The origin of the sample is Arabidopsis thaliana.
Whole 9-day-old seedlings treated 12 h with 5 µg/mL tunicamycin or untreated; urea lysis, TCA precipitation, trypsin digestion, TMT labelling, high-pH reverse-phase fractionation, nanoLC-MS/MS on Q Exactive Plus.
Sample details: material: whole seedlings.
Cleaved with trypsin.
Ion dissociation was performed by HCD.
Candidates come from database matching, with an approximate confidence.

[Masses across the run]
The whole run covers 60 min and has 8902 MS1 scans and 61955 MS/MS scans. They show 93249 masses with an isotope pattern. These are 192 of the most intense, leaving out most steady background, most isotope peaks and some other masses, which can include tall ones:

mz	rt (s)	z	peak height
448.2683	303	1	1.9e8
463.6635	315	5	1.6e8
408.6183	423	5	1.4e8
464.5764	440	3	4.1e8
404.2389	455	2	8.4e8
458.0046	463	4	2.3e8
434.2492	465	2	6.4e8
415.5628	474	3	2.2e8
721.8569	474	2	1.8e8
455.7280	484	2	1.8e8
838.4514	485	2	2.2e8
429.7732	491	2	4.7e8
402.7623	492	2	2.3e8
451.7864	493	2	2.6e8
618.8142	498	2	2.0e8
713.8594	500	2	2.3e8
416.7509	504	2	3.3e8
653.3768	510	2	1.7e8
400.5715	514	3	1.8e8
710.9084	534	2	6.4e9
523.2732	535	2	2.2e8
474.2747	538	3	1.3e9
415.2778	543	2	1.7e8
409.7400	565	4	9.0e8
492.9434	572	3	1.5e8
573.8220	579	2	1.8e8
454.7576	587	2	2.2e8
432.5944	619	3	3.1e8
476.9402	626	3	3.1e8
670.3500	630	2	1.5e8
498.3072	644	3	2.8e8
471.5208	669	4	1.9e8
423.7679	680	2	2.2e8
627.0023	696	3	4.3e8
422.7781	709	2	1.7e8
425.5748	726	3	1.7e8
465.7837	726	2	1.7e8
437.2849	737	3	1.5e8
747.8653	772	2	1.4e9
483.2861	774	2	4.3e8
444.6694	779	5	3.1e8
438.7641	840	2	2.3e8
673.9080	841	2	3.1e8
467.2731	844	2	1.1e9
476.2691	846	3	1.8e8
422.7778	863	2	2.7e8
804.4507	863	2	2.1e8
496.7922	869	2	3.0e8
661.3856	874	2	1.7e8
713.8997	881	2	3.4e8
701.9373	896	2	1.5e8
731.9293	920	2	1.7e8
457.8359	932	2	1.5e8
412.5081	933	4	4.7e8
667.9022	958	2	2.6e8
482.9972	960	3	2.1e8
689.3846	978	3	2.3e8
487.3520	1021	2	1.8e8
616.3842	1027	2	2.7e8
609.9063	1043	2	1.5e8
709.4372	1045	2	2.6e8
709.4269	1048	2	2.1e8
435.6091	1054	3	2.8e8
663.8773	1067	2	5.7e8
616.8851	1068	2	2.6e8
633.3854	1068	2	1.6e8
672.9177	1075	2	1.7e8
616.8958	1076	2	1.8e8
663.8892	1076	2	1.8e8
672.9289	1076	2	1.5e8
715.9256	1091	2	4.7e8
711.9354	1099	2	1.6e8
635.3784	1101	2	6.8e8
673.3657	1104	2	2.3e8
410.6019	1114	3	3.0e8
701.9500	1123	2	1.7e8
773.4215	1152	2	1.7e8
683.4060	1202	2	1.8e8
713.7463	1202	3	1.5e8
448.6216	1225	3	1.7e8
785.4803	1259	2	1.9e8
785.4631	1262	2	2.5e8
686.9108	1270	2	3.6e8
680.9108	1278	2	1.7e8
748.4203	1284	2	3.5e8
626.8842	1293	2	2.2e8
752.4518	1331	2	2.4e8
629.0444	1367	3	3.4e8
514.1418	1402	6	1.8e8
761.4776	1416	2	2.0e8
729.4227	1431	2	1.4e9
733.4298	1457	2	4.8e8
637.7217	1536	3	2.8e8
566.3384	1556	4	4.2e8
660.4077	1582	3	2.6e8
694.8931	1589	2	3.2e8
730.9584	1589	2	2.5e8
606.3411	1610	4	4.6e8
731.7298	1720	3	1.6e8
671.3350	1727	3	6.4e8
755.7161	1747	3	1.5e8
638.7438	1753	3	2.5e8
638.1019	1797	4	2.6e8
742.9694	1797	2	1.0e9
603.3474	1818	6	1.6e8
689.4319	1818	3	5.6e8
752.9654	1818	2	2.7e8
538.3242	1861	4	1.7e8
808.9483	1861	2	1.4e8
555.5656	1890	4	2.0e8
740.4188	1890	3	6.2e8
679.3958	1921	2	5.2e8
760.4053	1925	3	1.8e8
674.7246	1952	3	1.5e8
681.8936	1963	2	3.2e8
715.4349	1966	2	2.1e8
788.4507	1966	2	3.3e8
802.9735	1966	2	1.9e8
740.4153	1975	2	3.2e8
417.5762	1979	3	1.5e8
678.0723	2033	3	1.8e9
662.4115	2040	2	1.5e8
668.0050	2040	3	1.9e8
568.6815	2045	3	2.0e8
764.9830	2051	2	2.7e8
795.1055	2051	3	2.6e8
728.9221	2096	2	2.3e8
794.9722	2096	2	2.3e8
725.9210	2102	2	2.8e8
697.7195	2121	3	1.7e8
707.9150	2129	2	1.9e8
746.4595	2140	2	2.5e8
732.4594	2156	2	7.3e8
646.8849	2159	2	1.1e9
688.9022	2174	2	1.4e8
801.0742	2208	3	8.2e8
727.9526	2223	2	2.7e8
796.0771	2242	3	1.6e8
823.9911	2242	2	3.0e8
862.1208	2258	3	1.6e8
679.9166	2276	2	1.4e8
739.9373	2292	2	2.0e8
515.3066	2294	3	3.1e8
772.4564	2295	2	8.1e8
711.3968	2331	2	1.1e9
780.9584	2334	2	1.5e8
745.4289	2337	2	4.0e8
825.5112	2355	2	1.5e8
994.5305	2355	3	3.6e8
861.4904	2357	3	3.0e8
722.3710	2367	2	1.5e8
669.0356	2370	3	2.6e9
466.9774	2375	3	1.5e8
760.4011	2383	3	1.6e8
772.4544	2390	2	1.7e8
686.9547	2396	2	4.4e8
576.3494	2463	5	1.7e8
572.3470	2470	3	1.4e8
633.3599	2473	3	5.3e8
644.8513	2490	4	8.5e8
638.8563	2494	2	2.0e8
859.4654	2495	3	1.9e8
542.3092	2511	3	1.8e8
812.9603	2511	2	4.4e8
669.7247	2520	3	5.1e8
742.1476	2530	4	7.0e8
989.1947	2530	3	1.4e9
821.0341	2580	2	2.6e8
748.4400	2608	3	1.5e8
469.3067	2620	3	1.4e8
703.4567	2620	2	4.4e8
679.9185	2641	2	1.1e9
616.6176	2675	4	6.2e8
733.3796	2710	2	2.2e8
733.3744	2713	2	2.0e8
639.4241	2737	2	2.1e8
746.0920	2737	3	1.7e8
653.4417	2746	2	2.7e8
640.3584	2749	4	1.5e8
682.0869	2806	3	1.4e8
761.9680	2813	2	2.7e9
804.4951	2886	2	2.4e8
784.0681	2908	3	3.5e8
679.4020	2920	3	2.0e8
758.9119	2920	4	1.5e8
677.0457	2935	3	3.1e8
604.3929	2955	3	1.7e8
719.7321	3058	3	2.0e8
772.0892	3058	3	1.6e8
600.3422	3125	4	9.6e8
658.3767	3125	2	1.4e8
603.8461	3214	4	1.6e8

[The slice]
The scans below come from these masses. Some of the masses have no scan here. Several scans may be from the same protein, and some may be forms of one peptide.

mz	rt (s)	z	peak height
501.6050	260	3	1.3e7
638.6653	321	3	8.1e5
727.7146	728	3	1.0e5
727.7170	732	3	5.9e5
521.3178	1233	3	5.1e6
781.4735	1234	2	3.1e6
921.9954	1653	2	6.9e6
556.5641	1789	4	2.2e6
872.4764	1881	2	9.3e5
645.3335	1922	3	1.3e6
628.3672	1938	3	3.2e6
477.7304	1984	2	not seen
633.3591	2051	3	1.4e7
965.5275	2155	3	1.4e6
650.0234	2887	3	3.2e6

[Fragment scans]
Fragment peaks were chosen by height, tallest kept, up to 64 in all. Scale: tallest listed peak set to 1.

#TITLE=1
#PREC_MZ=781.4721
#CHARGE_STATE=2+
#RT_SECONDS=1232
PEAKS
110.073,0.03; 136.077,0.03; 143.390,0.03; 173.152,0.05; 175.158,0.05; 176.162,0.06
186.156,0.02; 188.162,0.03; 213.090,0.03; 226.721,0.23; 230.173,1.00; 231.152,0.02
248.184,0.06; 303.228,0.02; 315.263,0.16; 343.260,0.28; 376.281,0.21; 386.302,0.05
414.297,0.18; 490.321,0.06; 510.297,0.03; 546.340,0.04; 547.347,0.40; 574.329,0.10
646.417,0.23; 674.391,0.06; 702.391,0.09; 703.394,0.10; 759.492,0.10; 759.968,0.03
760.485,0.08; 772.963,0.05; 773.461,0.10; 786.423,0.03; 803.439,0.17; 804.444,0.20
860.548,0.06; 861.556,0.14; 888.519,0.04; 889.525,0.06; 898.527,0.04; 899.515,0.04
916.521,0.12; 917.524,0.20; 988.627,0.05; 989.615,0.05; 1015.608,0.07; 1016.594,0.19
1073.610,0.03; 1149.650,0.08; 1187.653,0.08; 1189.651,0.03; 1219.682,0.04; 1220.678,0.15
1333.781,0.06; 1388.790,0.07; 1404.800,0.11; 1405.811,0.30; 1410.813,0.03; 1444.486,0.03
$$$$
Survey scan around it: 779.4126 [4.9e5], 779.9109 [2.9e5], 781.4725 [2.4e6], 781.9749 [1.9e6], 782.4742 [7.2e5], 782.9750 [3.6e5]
Suggested sequence: (+229.16)-LAC(+57.02)QTIVGNK(+229.16) 99%
From: 2Fe-2S ferredoxin-like superfamily protein (At4g32590, F4JUE0)
Ions assigned: whole tag at 230.173, a1 at 315.263, b1 at 343.260, y1 at 376.281, a2 at 386.302, b2 at 414.297, y2 at 490.321, a3 at 546.340, y3 at 547.347, b3 at 574.329, y4 at 646.417, a4 at 674.391, b4 at 702.391, y5 at 759.492, y5 13C at 760.485, parent-NH3(2+) at 772.963, b5-NH3 at 786.423, b5 at 803.439, y6 at 860.548, a6 at 888.519, b6 at 916.521, b7 at 1015.608, y9 at 1219.682

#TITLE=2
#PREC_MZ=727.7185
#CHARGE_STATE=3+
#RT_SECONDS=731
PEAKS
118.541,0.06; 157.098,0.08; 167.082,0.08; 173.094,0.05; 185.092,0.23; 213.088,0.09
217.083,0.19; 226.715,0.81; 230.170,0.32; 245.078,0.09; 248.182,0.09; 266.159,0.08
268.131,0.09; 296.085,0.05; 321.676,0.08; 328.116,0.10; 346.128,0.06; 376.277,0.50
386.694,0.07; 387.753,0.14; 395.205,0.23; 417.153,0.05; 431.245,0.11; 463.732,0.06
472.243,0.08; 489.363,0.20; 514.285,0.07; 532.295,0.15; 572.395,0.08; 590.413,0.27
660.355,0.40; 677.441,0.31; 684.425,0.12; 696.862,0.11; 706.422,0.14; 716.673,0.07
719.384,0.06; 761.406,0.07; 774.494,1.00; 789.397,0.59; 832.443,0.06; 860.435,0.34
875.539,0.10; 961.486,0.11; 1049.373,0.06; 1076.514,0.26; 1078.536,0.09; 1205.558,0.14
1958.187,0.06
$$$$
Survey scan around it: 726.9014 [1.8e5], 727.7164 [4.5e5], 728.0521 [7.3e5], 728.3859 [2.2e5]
Suggested sequence: (+229.16)-SNTQEATDETTPSTLK(+229.16) 99%
From: hypothetical protein (AT9943_LOCUS11292, A0A7G2EJ78)
Ions assigned: internal PS-CO at 157.098, internal PS-H2O at 167.082, internal AT at 173.094, internal PS at 185.092, internal TD at 217.083, whole tag at 230.170, internal DE at 245.078, internal TDE-H2O at 328.116, internal TDE at 346.128, y1 at 376.277, y5(2+) at 387.753, b2 at 431.245, y2 at 489.363, b3-H2O at 514.285, b3 at 532.295, y3-H2O at 572.395, y3 at 590.413, b4 at 660.355, y4 at 677.441, y12(2+) at 761.406, y5 at 774.494, b5 at 789.397, a6 at 832.443, b6 at 860.435, y6 at 875.539, b7 at 961.486, b8 at 1076.514, b9 at 1205.558

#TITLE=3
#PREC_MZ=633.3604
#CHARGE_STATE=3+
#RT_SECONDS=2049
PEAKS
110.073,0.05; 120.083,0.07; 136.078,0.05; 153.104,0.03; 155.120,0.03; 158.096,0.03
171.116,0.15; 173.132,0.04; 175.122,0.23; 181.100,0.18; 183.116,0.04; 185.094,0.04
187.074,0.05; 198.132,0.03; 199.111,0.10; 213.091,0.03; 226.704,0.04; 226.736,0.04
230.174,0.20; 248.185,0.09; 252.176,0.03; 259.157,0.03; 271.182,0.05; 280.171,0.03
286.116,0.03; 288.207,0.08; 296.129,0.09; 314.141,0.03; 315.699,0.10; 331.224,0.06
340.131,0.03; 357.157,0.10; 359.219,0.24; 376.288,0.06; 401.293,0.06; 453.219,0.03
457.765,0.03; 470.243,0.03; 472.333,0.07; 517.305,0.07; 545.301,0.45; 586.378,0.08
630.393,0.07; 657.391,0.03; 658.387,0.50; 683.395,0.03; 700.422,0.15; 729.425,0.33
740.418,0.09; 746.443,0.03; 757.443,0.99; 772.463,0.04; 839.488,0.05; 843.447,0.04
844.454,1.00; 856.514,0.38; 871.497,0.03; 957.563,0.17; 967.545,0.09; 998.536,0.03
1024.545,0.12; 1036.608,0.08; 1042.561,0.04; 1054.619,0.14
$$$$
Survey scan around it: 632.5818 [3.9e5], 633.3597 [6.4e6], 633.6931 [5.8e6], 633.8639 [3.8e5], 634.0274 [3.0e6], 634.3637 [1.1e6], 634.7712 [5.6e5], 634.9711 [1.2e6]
Suggested sequence: (+229.16)-EWLADPTVGNNAIIR 99%
From: Coatomer subunit epsilon-1 (At1g30630, Q9SA78)
Ions assigned: y1-NH3 at 158.096, internal PT-CO at 171.116, y1 at 175.122, internal PT-H2O at 181.100, internal DP-CO at 185.094, internal AD at 187.074, internal PT at 199.111, internal DP at 213.091, whole tag at 230.174, y2-NH3 at 271.182, internal GNN at 286.116, y2 at 288.207, internal DPT-H2O at 296.129, internal DPT at 314.141, a1 at 331.224, internal GNNA at 357.157, b1 at 359.219, y3 at 401.293, y4 at 472.333, a2 at 517.305, b2 at 545.301, y5 at 586.378, a3 at 630.393, b3 at 658.387, y6-NH3 at 683.395, y6 at 700.422, b4 at 729.425, y7-NH3 at 740.418, y7 at 757.443, y8-NH3 at 839.488, b5 at 844.454, y8 at 856.514, y9 at 957.563, b7-H2O at 1024.545, y10-H2O at 1036.608, b7 at 1042.561, y10 at 1054.619

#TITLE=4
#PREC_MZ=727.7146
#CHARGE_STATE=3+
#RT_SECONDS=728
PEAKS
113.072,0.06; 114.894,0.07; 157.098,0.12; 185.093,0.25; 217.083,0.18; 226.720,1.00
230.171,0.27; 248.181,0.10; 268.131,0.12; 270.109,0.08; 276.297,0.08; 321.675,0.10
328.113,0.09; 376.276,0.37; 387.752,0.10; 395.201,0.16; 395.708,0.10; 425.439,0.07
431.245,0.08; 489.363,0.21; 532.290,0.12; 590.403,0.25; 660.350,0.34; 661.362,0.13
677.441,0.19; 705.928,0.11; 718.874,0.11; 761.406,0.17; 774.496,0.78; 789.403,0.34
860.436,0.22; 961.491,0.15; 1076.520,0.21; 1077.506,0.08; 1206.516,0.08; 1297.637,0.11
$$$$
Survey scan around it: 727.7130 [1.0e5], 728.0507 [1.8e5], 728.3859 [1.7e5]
Same precursor as scan 2 and at about the same time. The peaks in common include scan 2's b8, y1, y2, y3, y4, y5, y5(2+) and y12(2+).
Suggested sequence: (+229.16)-SNTQEATDETTPSTLK(+229.16) 90%
From: hypothetical protein (AT9943_LOCUS11292, A0A7G2EJ78)
Ions assigned: internal PS-CO at 157.098, internal PS at 185.093, internal TD at 217.083, whole tag at 230.171, y1 at 376.276, y5(2+) at 387.752, b2 at 431.245, y2 at 489.363, b3 at 532.290, y3 at 590.403, b4 at 660.350, y10(2+) at 661.362, y4 at 677.441, y12(2+) at 761.406, y5 at 774.496, b5 at 789.403, b6 at 860.436, b7 at 961.491, b8 at 1076.520, b8 13C at 1077.506

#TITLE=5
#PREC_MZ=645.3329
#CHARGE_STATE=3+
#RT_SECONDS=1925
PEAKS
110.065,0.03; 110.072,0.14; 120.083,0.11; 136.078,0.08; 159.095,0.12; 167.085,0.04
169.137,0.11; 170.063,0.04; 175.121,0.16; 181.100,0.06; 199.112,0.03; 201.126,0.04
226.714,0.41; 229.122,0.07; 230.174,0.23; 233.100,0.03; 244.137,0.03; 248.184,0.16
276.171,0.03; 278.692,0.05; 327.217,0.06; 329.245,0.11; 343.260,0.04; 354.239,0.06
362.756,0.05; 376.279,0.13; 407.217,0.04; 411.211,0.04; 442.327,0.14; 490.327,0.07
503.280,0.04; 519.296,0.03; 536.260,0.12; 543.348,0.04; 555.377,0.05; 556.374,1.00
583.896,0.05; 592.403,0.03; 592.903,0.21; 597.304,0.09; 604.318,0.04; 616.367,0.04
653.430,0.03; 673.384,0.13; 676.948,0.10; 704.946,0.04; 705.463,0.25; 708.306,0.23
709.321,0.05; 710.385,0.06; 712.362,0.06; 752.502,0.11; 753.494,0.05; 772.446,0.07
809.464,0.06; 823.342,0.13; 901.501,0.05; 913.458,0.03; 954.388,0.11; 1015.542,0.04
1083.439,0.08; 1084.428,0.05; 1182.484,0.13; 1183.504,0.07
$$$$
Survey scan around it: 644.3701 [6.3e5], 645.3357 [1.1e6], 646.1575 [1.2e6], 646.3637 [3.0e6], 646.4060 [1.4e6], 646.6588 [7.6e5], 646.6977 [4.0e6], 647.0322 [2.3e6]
Suggested sequence: (+229.16)-VINPVVEMDGDEMTR 99%
From: isocitrate dehydrogenase (NADP(+)) (AT9943_LOCUS3897, A0A7G2E0U0)
Ions assigned: y1 at 175.121, whole tag at 230.174, y2 at 276.171, b1 at 329.245, y3 at 407.217, b2 at 442.327, y4 at 536.260, b3 at 556.374, b4 at 653.430, y6 at 708.306, y6 13C at 709.321, b5 at 752.502, b5 13C at 753.494, y7 at 823.342, y8 at 954.388, y9 at 1083.439, y9 13C at 1084.428, y10 at 1182.484, y10 13C at 1183.504

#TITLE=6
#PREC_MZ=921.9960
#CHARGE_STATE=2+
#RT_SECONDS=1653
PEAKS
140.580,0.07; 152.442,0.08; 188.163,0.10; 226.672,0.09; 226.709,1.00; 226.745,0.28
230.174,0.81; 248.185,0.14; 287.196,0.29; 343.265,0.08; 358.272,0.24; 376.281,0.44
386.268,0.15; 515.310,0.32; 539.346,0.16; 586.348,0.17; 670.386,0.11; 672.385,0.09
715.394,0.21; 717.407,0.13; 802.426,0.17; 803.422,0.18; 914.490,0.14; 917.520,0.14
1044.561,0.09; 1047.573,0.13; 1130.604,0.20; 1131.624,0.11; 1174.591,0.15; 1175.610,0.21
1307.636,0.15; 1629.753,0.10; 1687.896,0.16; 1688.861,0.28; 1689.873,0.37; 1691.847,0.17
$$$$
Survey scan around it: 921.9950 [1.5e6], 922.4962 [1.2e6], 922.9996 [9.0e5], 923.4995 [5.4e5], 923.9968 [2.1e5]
Suggested sequence: (+229.16)-GVEAESIEEMYK(+229.16) 99%
From: Large ribosomal subunit protein uL18y (RPL5B, P49227)
Ions assigned: whole tag at 230.174, b1 at 287.196, a2 at 358.272, y1 at 376.281, b2 at 386.268, b3 at 515.310, y2 at 539.346, b4 at 586.348, y3 at 670.386, b5 at 715.394, b6 at 802.426, b8 at 1044.561

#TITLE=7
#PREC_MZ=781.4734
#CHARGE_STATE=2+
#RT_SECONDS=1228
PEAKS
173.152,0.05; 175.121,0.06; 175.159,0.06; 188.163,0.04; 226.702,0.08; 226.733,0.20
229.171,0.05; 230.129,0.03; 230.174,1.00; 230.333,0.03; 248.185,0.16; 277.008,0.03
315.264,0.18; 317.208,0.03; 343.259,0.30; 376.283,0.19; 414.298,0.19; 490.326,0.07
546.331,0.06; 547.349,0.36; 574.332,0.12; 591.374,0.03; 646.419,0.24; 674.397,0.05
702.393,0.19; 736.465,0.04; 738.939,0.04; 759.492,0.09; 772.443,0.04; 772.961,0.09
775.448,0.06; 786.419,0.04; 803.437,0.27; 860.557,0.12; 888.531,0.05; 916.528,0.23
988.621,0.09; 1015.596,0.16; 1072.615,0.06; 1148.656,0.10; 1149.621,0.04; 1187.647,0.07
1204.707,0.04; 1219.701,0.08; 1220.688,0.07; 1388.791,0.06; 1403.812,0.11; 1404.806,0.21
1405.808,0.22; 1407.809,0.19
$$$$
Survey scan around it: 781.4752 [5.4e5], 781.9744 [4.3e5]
Same precursor as scan 1 and at about the same time. Shared peaks include that scan's b6, b7, y1, y2, y3, y4, y6 and y9.
Suggested sequence: (+229.16)-LAC(+57.02)QTIVGNK(+229.16) 99%
From: 2Fe-2S ferredoxin-like superfamily protein (At4g32590, F4JUE0)
Ions assigned: whole tag at 230.174, a1 at 315.264, b1 at 343.259, y1 at 376.283, b2 at 414.298, y2 at 490.326, a3 at 546.331, y3 at 547.349, b3 at 574.332, y4 at 646.419, a4 at 674.397, b4 at 702.393, parent-NH3(2+) at 772.961, a5 at 775.448, b5-NH3 at 786.419, b5 at 803.437, y6 at 860.557, a6 at 888.531, b6 at 916.528, y7 at 988.621, b7 at 1015.596, b8 at 1072.615, y8 at 1148.656, y9 at 1219.701, y9 13C at 1220.688

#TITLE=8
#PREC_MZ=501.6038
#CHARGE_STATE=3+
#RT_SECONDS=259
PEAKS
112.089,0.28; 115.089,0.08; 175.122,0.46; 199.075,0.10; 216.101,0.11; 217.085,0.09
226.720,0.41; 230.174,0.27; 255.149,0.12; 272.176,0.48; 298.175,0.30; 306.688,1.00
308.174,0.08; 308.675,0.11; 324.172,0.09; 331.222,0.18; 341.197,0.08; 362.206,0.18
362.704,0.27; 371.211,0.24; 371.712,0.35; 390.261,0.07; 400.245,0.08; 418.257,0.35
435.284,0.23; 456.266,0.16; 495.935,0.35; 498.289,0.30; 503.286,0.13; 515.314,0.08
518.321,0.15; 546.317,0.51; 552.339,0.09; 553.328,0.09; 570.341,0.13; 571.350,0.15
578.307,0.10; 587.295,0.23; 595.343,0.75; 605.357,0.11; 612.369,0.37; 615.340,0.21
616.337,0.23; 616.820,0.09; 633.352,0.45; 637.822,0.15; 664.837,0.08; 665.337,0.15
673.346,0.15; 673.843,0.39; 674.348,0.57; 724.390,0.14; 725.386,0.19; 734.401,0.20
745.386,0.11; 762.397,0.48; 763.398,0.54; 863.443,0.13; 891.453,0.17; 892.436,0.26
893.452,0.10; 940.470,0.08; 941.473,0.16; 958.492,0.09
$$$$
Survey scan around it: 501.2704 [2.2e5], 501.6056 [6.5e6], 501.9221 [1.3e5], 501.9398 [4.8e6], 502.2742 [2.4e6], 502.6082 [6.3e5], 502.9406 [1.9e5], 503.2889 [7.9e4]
Suggested sequence: (+229.16)-TSQSEEPSRPR 99%
From: U1 small nuclear ribonucleoprotein 70 kDa (RNU1, Q42404)
Ions assigned: R-NH3 immonium at 112.089, y1 at 175.122, internal SE-H2O at 199.075, internal SQ at 216.101, internal SE at 217.085, whole tag at 230.174, y2-NH3 at 255.149, y2 at 272.176, y5-NH3(2+) at 298.175, y5(2+) at 306.688, b1 at 331.222, internal PSR at 341.197, y6-H2O(2+) at 362.206, y6(2+) at 371.211, a2 at 390.261, b2-H2O at 400.245, b2 at 418.257, parent-NH3(3+) at 495.935, y4-NH3 at 498.289, y4 at 515.314, a3 at 518.321, b3 at 546.317, y5-NH3 at 595.343, a4 at 605.357, y5 at 612.369, b4-H2O at 615.340, b4 at 633.352, y6-NH3 at 724.390, a5 at 734.401, b5 at 762.397, y8-NH3 at 940.470

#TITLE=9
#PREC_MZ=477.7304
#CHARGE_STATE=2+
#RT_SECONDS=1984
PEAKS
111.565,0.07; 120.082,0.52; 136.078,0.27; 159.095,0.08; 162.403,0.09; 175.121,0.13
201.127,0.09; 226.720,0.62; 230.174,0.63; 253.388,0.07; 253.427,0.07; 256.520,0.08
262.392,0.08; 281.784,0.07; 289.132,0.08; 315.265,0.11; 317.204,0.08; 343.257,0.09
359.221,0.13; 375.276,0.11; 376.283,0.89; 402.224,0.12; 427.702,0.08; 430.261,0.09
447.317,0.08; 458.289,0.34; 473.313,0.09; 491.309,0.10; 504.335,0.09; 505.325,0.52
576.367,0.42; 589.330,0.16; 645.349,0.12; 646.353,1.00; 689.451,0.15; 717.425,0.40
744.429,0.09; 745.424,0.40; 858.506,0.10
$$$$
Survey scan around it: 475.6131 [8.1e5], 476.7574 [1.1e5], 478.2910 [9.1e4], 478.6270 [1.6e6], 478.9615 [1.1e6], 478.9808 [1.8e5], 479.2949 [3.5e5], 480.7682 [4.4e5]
Suggested sequence: no reliable match

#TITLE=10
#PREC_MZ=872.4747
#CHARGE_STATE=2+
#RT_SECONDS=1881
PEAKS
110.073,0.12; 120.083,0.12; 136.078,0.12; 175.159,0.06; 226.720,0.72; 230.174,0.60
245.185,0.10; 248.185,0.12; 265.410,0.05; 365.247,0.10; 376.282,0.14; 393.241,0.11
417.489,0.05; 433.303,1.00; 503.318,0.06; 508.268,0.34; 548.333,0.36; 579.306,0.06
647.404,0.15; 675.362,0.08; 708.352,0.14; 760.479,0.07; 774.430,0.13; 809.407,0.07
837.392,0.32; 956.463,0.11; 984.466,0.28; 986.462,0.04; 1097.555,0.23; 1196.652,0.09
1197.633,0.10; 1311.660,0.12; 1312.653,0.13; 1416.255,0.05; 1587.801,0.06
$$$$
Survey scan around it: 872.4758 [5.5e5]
Suggested sequence: (+229.16)-YDAEEFLVN(+0.98)GK(+229.16) 99%
From: Protein PIGMENT DEFECTIVE 338, chloroplastic (PDE338, Q9M9H4)
Ions assigned: F immonium at 120.083, Y immonium at 136.078, whole tag at 230.174, a1 at 365.247, y1 at 376.282, b1 at 393.241, y2 at 433.303, b2 at 508.268, y3 at 548.333, b3 at 579.306, y4 at 647.404, b4 at 708.352, y5 at 760.479, a5 at 809.407, b5 at 837.392, a6 at 956.463, b6 at 984.466, b7 at 1097.555, b9 at 1311.660, b9 13C at 1312.653

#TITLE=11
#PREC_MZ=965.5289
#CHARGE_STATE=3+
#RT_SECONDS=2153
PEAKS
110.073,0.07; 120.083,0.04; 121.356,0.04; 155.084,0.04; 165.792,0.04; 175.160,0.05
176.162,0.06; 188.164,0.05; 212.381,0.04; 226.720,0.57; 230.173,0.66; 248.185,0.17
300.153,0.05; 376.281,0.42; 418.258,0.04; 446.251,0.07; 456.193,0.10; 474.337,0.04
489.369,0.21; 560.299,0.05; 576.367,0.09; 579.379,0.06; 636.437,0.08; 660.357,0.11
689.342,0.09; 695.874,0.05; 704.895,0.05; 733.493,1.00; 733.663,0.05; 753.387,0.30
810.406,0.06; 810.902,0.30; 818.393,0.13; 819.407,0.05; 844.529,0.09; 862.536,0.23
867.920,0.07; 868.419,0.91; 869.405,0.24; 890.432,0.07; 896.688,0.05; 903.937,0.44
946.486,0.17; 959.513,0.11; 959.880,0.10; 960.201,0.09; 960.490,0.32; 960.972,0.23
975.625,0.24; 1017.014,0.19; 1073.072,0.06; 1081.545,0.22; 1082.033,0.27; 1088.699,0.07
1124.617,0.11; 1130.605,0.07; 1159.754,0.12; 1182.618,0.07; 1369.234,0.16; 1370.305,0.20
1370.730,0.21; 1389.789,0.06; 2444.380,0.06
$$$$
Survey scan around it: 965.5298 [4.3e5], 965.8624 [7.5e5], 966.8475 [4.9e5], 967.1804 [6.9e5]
Suggested sequence: (+229.16)-SENEESGK(+229.16)ADDDAILEPFLK(+229.16) 99%
From: Protein PIGMENT DEFECTIVE 338, chloroplastic (PDE338, Q9M9H4)
Ions assigned: F immonium at 120.083, whole tag at 230.173, y1 at 376.281, a2 at 418.258, b2 at 446.251, y2 at 489.369, b3 at 560.299, y3 at 636.437, b8(2+) at 660.357, b4 at 689.342, b9(2+) at 695.874, y4 at 733.493, b10(2+) at 753.387, b11(2+) at 810.902, b5 at 818.393, b5 13C at 819.407, y5-H2O at 844.529, y5 at 862.536, b12(2+) at 868.419, b13(2+) at 903.937, parent-H2O(3+) at 959.513, b14(2+) at 960.490, y6 at 975.625, b15(2+) at 1017.014, b16(2+) at 1081.545, b16(2+) 13C at 1082.033, y7 at 1088.699, y8 at 1159.754, y10 at 1389.789

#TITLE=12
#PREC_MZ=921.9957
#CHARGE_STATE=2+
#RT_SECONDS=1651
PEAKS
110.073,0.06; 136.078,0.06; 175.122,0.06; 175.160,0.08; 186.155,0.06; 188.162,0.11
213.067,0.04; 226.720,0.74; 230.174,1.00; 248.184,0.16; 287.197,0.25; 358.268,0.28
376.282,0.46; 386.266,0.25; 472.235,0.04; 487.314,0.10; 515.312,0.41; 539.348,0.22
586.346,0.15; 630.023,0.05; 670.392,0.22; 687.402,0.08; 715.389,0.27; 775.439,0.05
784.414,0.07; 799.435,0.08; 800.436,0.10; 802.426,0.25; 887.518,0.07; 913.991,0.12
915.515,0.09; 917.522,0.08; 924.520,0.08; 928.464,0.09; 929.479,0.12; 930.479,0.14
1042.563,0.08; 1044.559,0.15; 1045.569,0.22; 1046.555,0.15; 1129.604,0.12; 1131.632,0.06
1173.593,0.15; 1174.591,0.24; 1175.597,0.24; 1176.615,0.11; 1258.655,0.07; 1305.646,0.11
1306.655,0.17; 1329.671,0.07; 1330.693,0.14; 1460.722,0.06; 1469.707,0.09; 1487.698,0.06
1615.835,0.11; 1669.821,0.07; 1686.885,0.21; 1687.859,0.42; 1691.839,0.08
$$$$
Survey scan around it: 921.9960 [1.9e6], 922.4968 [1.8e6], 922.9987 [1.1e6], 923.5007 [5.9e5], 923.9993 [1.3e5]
The same precursor as scan 6 and at about the same time. Shared peaks include scan 6's b3, b4, b5, b6, b8, y1, y2 and y3.
Suggested sequence: (+229.16)-GVEAESIEEMYK(+229.16) 99%
From: Large ribosomal subunit protein uL18y (RPL5B, P49227)
Ions assigned: Y immonium at 136.078, whole tag at 230.174, b1 at 287.197, a2 at 358.268, y1 at 376.282, b2 at 386.266, a3 at 487.314, b3 at 515.312, y2 at 539.348, b4 at 586.346, y3 at 670.392, a5 at 687.402, b5 at 715.389, b6-H2O at 784.414, y4 at 799.435, b6 at 802.426, a7 at 887.518, b7 at 915.515, b8 at 1044.559, b9 at 1173.593

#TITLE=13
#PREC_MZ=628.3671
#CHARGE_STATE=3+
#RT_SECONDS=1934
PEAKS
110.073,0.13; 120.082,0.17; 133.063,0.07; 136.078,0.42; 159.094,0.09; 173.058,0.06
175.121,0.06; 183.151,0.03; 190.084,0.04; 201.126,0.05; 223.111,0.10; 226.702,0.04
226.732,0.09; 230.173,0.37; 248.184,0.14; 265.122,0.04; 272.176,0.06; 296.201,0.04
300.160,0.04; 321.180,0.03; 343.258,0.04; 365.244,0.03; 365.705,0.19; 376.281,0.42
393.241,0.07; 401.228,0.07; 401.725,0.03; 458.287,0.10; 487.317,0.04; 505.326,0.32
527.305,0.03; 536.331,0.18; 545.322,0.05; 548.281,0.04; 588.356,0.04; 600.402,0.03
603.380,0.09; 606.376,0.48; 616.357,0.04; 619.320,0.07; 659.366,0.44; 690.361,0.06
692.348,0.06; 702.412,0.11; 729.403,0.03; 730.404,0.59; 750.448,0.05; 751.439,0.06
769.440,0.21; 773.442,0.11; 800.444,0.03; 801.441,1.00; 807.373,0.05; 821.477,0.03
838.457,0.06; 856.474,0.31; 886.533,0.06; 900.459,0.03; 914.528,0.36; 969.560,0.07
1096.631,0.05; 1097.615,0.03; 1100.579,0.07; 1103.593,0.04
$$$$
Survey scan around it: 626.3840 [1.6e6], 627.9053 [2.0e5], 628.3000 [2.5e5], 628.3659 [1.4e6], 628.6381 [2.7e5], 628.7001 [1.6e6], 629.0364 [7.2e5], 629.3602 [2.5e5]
Suggested sequence: (+229.16)-LDSNAALLSYTEK(+229.16) 99%
From: isocitrate dehydrogenase (NADP(+)) (AT9943_LOCUS3897, A0A7G2E0U0)
Ions assigned: Y immonium at 136.078, internal LS at 201.126, whole tag at 230.173, internal YT at 265.122, b1 at 343.258, y1 at 376.281, b2 at 458.287, y2-H2O at 487.317, y2 at 505.326, b3-H2O at 527.305, b3 at 545.322, y3-H2O at 588.356, y3 at 606.376, b4 at 659.366, a5 at 702.412, b5 at 730.404, y4-H2O at 751.439, y4 at 769.440, a6 at 773.442, b6 at 801.441, y5-H2O at 838.457, y5 at 856.474, a7 at 886.533, b7 at 914.528, y6 at 969.560, b9-H2O at 1096.631, b9-NH3 at 1097.615

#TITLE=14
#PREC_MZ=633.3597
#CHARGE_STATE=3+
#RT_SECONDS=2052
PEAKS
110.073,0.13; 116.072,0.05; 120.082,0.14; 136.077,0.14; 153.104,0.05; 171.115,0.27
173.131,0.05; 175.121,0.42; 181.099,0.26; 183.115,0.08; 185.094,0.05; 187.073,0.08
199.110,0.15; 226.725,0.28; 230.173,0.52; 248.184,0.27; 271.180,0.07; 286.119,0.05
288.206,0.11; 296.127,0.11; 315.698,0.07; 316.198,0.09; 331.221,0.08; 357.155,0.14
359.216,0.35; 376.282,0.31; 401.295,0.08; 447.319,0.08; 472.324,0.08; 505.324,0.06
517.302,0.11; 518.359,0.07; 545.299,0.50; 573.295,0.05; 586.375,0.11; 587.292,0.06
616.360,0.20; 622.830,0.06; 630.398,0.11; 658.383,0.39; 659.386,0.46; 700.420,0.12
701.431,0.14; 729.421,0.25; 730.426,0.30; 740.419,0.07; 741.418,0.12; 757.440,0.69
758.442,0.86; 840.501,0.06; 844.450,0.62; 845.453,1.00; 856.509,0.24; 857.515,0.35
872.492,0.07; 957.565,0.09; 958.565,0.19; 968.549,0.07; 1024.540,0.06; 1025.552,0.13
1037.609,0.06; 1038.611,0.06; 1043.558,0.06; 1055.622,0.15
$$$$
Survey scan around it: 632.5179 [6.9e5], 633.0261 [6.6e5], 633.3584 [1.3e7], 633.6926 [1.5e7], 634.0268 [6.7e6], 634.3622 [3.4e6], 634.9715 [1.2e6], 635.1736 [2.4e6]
Same precursor as scan 3 and at about the same time. The peaks in common include scan 3's y1, y2, y3, y5, y6, y7, y8 and y9.
Suggested sequence: (+229.16)-EWLADPTVGNNAIIR 99%
From: Coatomer subunit epsilon-1 (At1g30630, Q9SA78)
Ions assigned: y1 at 175.121, whole tag at 230.173, y2-NH3 at 271.180, internal GNN at 286.119, y2 at 288.206, a1 at 331.221, internal GNNA at 357.155, b1 at 359.216, y3 at 401.295, a2 at 517.302, b2 at 545.299, y5 at 586.375, b3 at 658.383, y6 at 700.420, a4 at 701.431, b4 at 729.421, y7-NH3 at 740.419, y7 at 757.440, b5 at 844.450, y8 at 856.509, y9 at 957.565, b7-H2O at 1024.540

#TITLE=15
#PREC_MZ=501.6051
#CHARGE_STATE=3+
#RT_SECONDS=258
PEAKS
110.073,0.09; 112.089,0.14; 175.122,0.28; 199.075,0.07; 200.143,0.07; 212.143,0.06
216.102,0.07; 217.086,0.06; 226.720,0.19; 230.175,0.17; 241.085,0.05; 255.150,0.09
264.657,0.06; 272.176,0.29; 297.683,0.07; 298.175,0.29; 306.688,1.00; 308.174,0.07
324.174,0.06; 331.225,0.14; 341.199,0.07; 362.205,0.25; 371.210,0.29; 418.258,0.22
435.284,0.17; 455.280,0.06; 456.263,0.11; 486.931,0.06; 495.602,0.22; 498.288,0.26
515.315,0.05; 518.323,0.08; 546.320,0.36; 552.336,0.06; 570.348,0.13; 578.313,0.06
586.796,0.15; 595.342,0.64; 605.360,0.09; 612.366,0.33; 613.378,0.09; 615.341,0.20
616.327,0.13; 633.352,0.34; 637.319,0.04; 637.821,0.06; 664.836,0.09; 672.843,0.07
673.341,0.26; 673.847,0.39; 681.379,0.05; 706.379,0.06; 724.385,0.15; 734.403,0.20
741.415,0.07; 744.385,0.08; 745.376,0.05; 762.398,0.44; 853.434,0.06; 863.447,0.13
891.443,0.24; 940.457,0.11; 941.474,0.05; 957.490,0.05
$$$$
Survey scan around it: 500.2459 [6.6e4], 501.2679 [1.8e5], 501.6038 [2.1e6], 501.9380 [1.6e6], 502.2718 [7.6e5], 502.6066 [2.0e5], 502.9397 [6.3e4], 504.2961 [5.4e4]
The same precursor as scan 8 and at about the same time. The peaks in common include scan 8's b4, b5, y1, y2, y4, y5, y5(2+) and y6(2+).
Suggested sequence: (+229.16)-TSQSEEPSRPR 99%
From: U1 small nuclear ribonucleoprotein 70 kDa (RNU1, Q42404)
Ions assigned: R-NH3 immonium at 112.089, y1 at 175.122, internal SE-H2O at 199.075, internal SQ at 216.102, internal SE at 217.086, whole tag at 230.175, y2-NH3 at 255.150, y2 at 272.176, y5-H2O(2+) at 297.683, y5-NH3(2+) at 298.175, y5(2+) at 306.688, b1 at 331.225, internal PSR at 341.199, y6-H2O(2+) at 362.205, y6(2+) at 371.210, b2 at 418.258, parent-H2O(3+) at 495.602, y4-NH3 at 498.288, y4 at 515.315, a3 at 518.323, b3 at 546.320, y10(2+) at 586.796, y5-NH3 at 595.342, a4 at 605.360, y5 at 612.366, y5 13C at 613.378, b4-H2O at 615.341, b4 at 633.352, y6-NH3 at 724.385, a5 at 734.403, y6 at 741.415, b5-H2O at 744.385, b5-NH3 at 745.376, b5 at 762.398, y7-NH3 at 853.434, a6 at 863.447, b6 at 891.443, y8-NH3 at 940.457, y8-NH3 13C at 941.474, y8 at 957.490

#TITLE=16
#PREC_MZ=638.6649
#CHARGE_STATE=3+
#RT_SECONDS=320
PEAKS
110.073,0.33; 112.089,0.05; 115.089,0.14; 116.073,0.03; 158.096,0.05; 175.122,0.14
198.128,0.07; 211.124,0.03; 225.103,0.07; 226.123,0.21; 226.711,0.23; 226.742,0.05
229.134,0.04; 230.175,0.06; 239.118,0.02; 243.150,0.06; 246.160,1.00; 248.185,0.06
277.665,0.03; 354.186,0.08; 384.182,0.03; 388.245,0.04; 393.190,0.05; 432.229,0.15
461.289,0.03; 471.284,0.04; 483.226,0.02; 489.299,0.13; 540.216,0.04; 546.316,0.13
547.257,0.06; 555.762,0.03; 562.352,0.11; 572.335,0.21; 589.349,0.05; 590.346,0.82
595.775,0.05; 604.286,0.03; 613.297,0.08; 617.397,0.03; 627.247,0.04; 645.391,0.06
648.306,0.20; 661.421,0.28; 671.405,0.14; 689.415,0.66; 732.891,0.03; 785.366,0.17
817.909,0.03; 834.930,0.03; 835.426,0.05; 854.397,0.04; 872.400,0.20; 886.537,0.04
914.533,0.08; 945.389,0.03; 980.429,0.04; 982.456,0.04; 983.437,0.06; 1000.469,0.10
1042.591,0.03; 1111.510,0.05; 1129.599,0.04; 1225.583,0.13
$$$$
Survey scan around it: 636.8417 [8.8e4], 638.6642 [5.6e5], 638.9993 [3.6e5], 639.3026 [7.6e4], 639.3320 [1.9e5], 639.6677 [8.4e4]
Suggested sequence: (+229.16)-GTTTVPQQSHTDADAR 99%
From: isocitrate dehydrogenase (NADP(+)) (AT9943_LOCUS3897, A0A7G2E0U0)
Ions assigned: H immonium at 110.073, R-NH3 immonium at 112.089, y1-NH3 at 158.096, y1 at 175.122, internal PQ-CO at 198.128, internal HT-CO at 211.124, internal SH at 225.103, internal PQ at 226.123, y2-NH3 at 229.134, whole tag at 230.175, internal HT at 239.118, y2 at 246.160, internal PQQ at 354.186, y7-H2O(2+) at 384.182, b2 at 388.245, y7(2+) at 393.190, y4 at 432.229, b3-H2O at 471.284, b3 at 489.299, y5 at 547.257, y10-H2O(2+) at 555.762, a4 at 562.352, b4-H2O at 572.335, b4 at 590.346, y11-H2O(2+) at 604.286, y11(2+) at 613.297, y6 at 648.306, a5 at 661.421, b5-H2O at 671.405, b5 at 689.415, b12-H2O(2+) at 732.891, y7 at 785.366, b14(2+) at 834.930, b14(2+) 13C at 835.426, y8-H2O at 854.397, y8 at 872.400, a7 at 886.537, b7 at 914.533, y9-H2O at 982.456, y9-NH3 at 983.437, y9 at 1000.469, b8 at 1042.591, y10-NH3 at 1111.510, y11 at 1225.583

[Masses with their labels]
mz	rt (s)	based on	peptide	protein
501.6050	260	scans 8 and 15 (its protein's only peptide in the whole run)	(+229.16)-TSQSEEPSRPR	RNU1 (rests on one peptide)
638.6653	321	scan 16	(+229.16)-GTTTVPQQSHTDADAR	isocitrate dehydrogenase (NADP(+)) (A0A7G2E0U0)
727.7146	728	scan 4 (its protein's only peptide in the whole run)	(+229.16)-SNTQEATDETTPSTLK(+229.16)	hypothetical protein (A0A7G2EJ78) (rests on one peptide)
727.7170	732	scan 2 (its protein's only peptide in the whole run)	(+229.16)-SNTQEATDETTPSTLK(+229.16)	hypothetical protein (A0A7G2EJ78) (rests on one peptide)
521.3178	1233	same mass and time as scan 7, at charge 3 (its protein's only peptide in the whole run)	(+229.16)-LAC(+57.02)QTIVGNK(+229.16)	2Fe-2S ferredoxin-like superfamily protein (F4JUE0) (rests on one peptide)
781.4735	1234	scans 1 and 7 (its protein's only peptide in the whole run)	(+229.16)-LAC(+57.02)QTIVGNK(+229.16)	2Fe-2S ferredoxin-like superfamily protein (F4JUE0) (rests on one peptide)
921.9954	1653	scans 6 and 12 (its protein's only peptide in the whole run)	(+229.16)-GVEAESIEEMYK(+229.16)	RPL5B (rests on one peptide)
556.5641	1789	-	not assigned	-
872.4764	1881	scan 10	(+229.16)-YDAEEFLVN(+0.98)GK(+229.16)	PDE338
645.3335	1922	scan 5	(+229.16)-VINPVVEMDGDEMTR	isocitrate dehydrogenase (NADP(+)) (A0A7G2E0U0)
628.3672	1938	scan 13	(+229.16)-LDSNAALLSYTEK(+229.16)	isocitrate dehydrogenase (NADP(+)) (A0A7G2E0U0)
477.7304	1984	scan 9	not assigned	-
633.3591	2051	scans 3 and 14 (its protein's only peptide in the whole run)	(+229.16)-EWLADPTVGNNAIIR	At1g30630 (rests on one peptide)
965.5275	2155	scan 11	(+229.16)-SENEESGK(+229.16)ADDDAILEPFLK(+229.16)	PDE338
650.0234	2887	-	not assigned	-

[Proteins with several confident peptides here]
- Scans 5, 13 and 16: 3 peptides of isocitrate dehydrogenase (NADP(+)) (AT9943_LOCUS3897, A0A7G2E0U0). These scans cover residues 8-22, 347-359 and 1574-1589 of its 1637 residues.
- Scans 10 and 11: 2 peptides of Protein PIGMENT DEFECTIVE 338, chloroplastic (PDE338, Q9M9H4). These scans cover residues 107-126 and 207-217 of its 500 residues.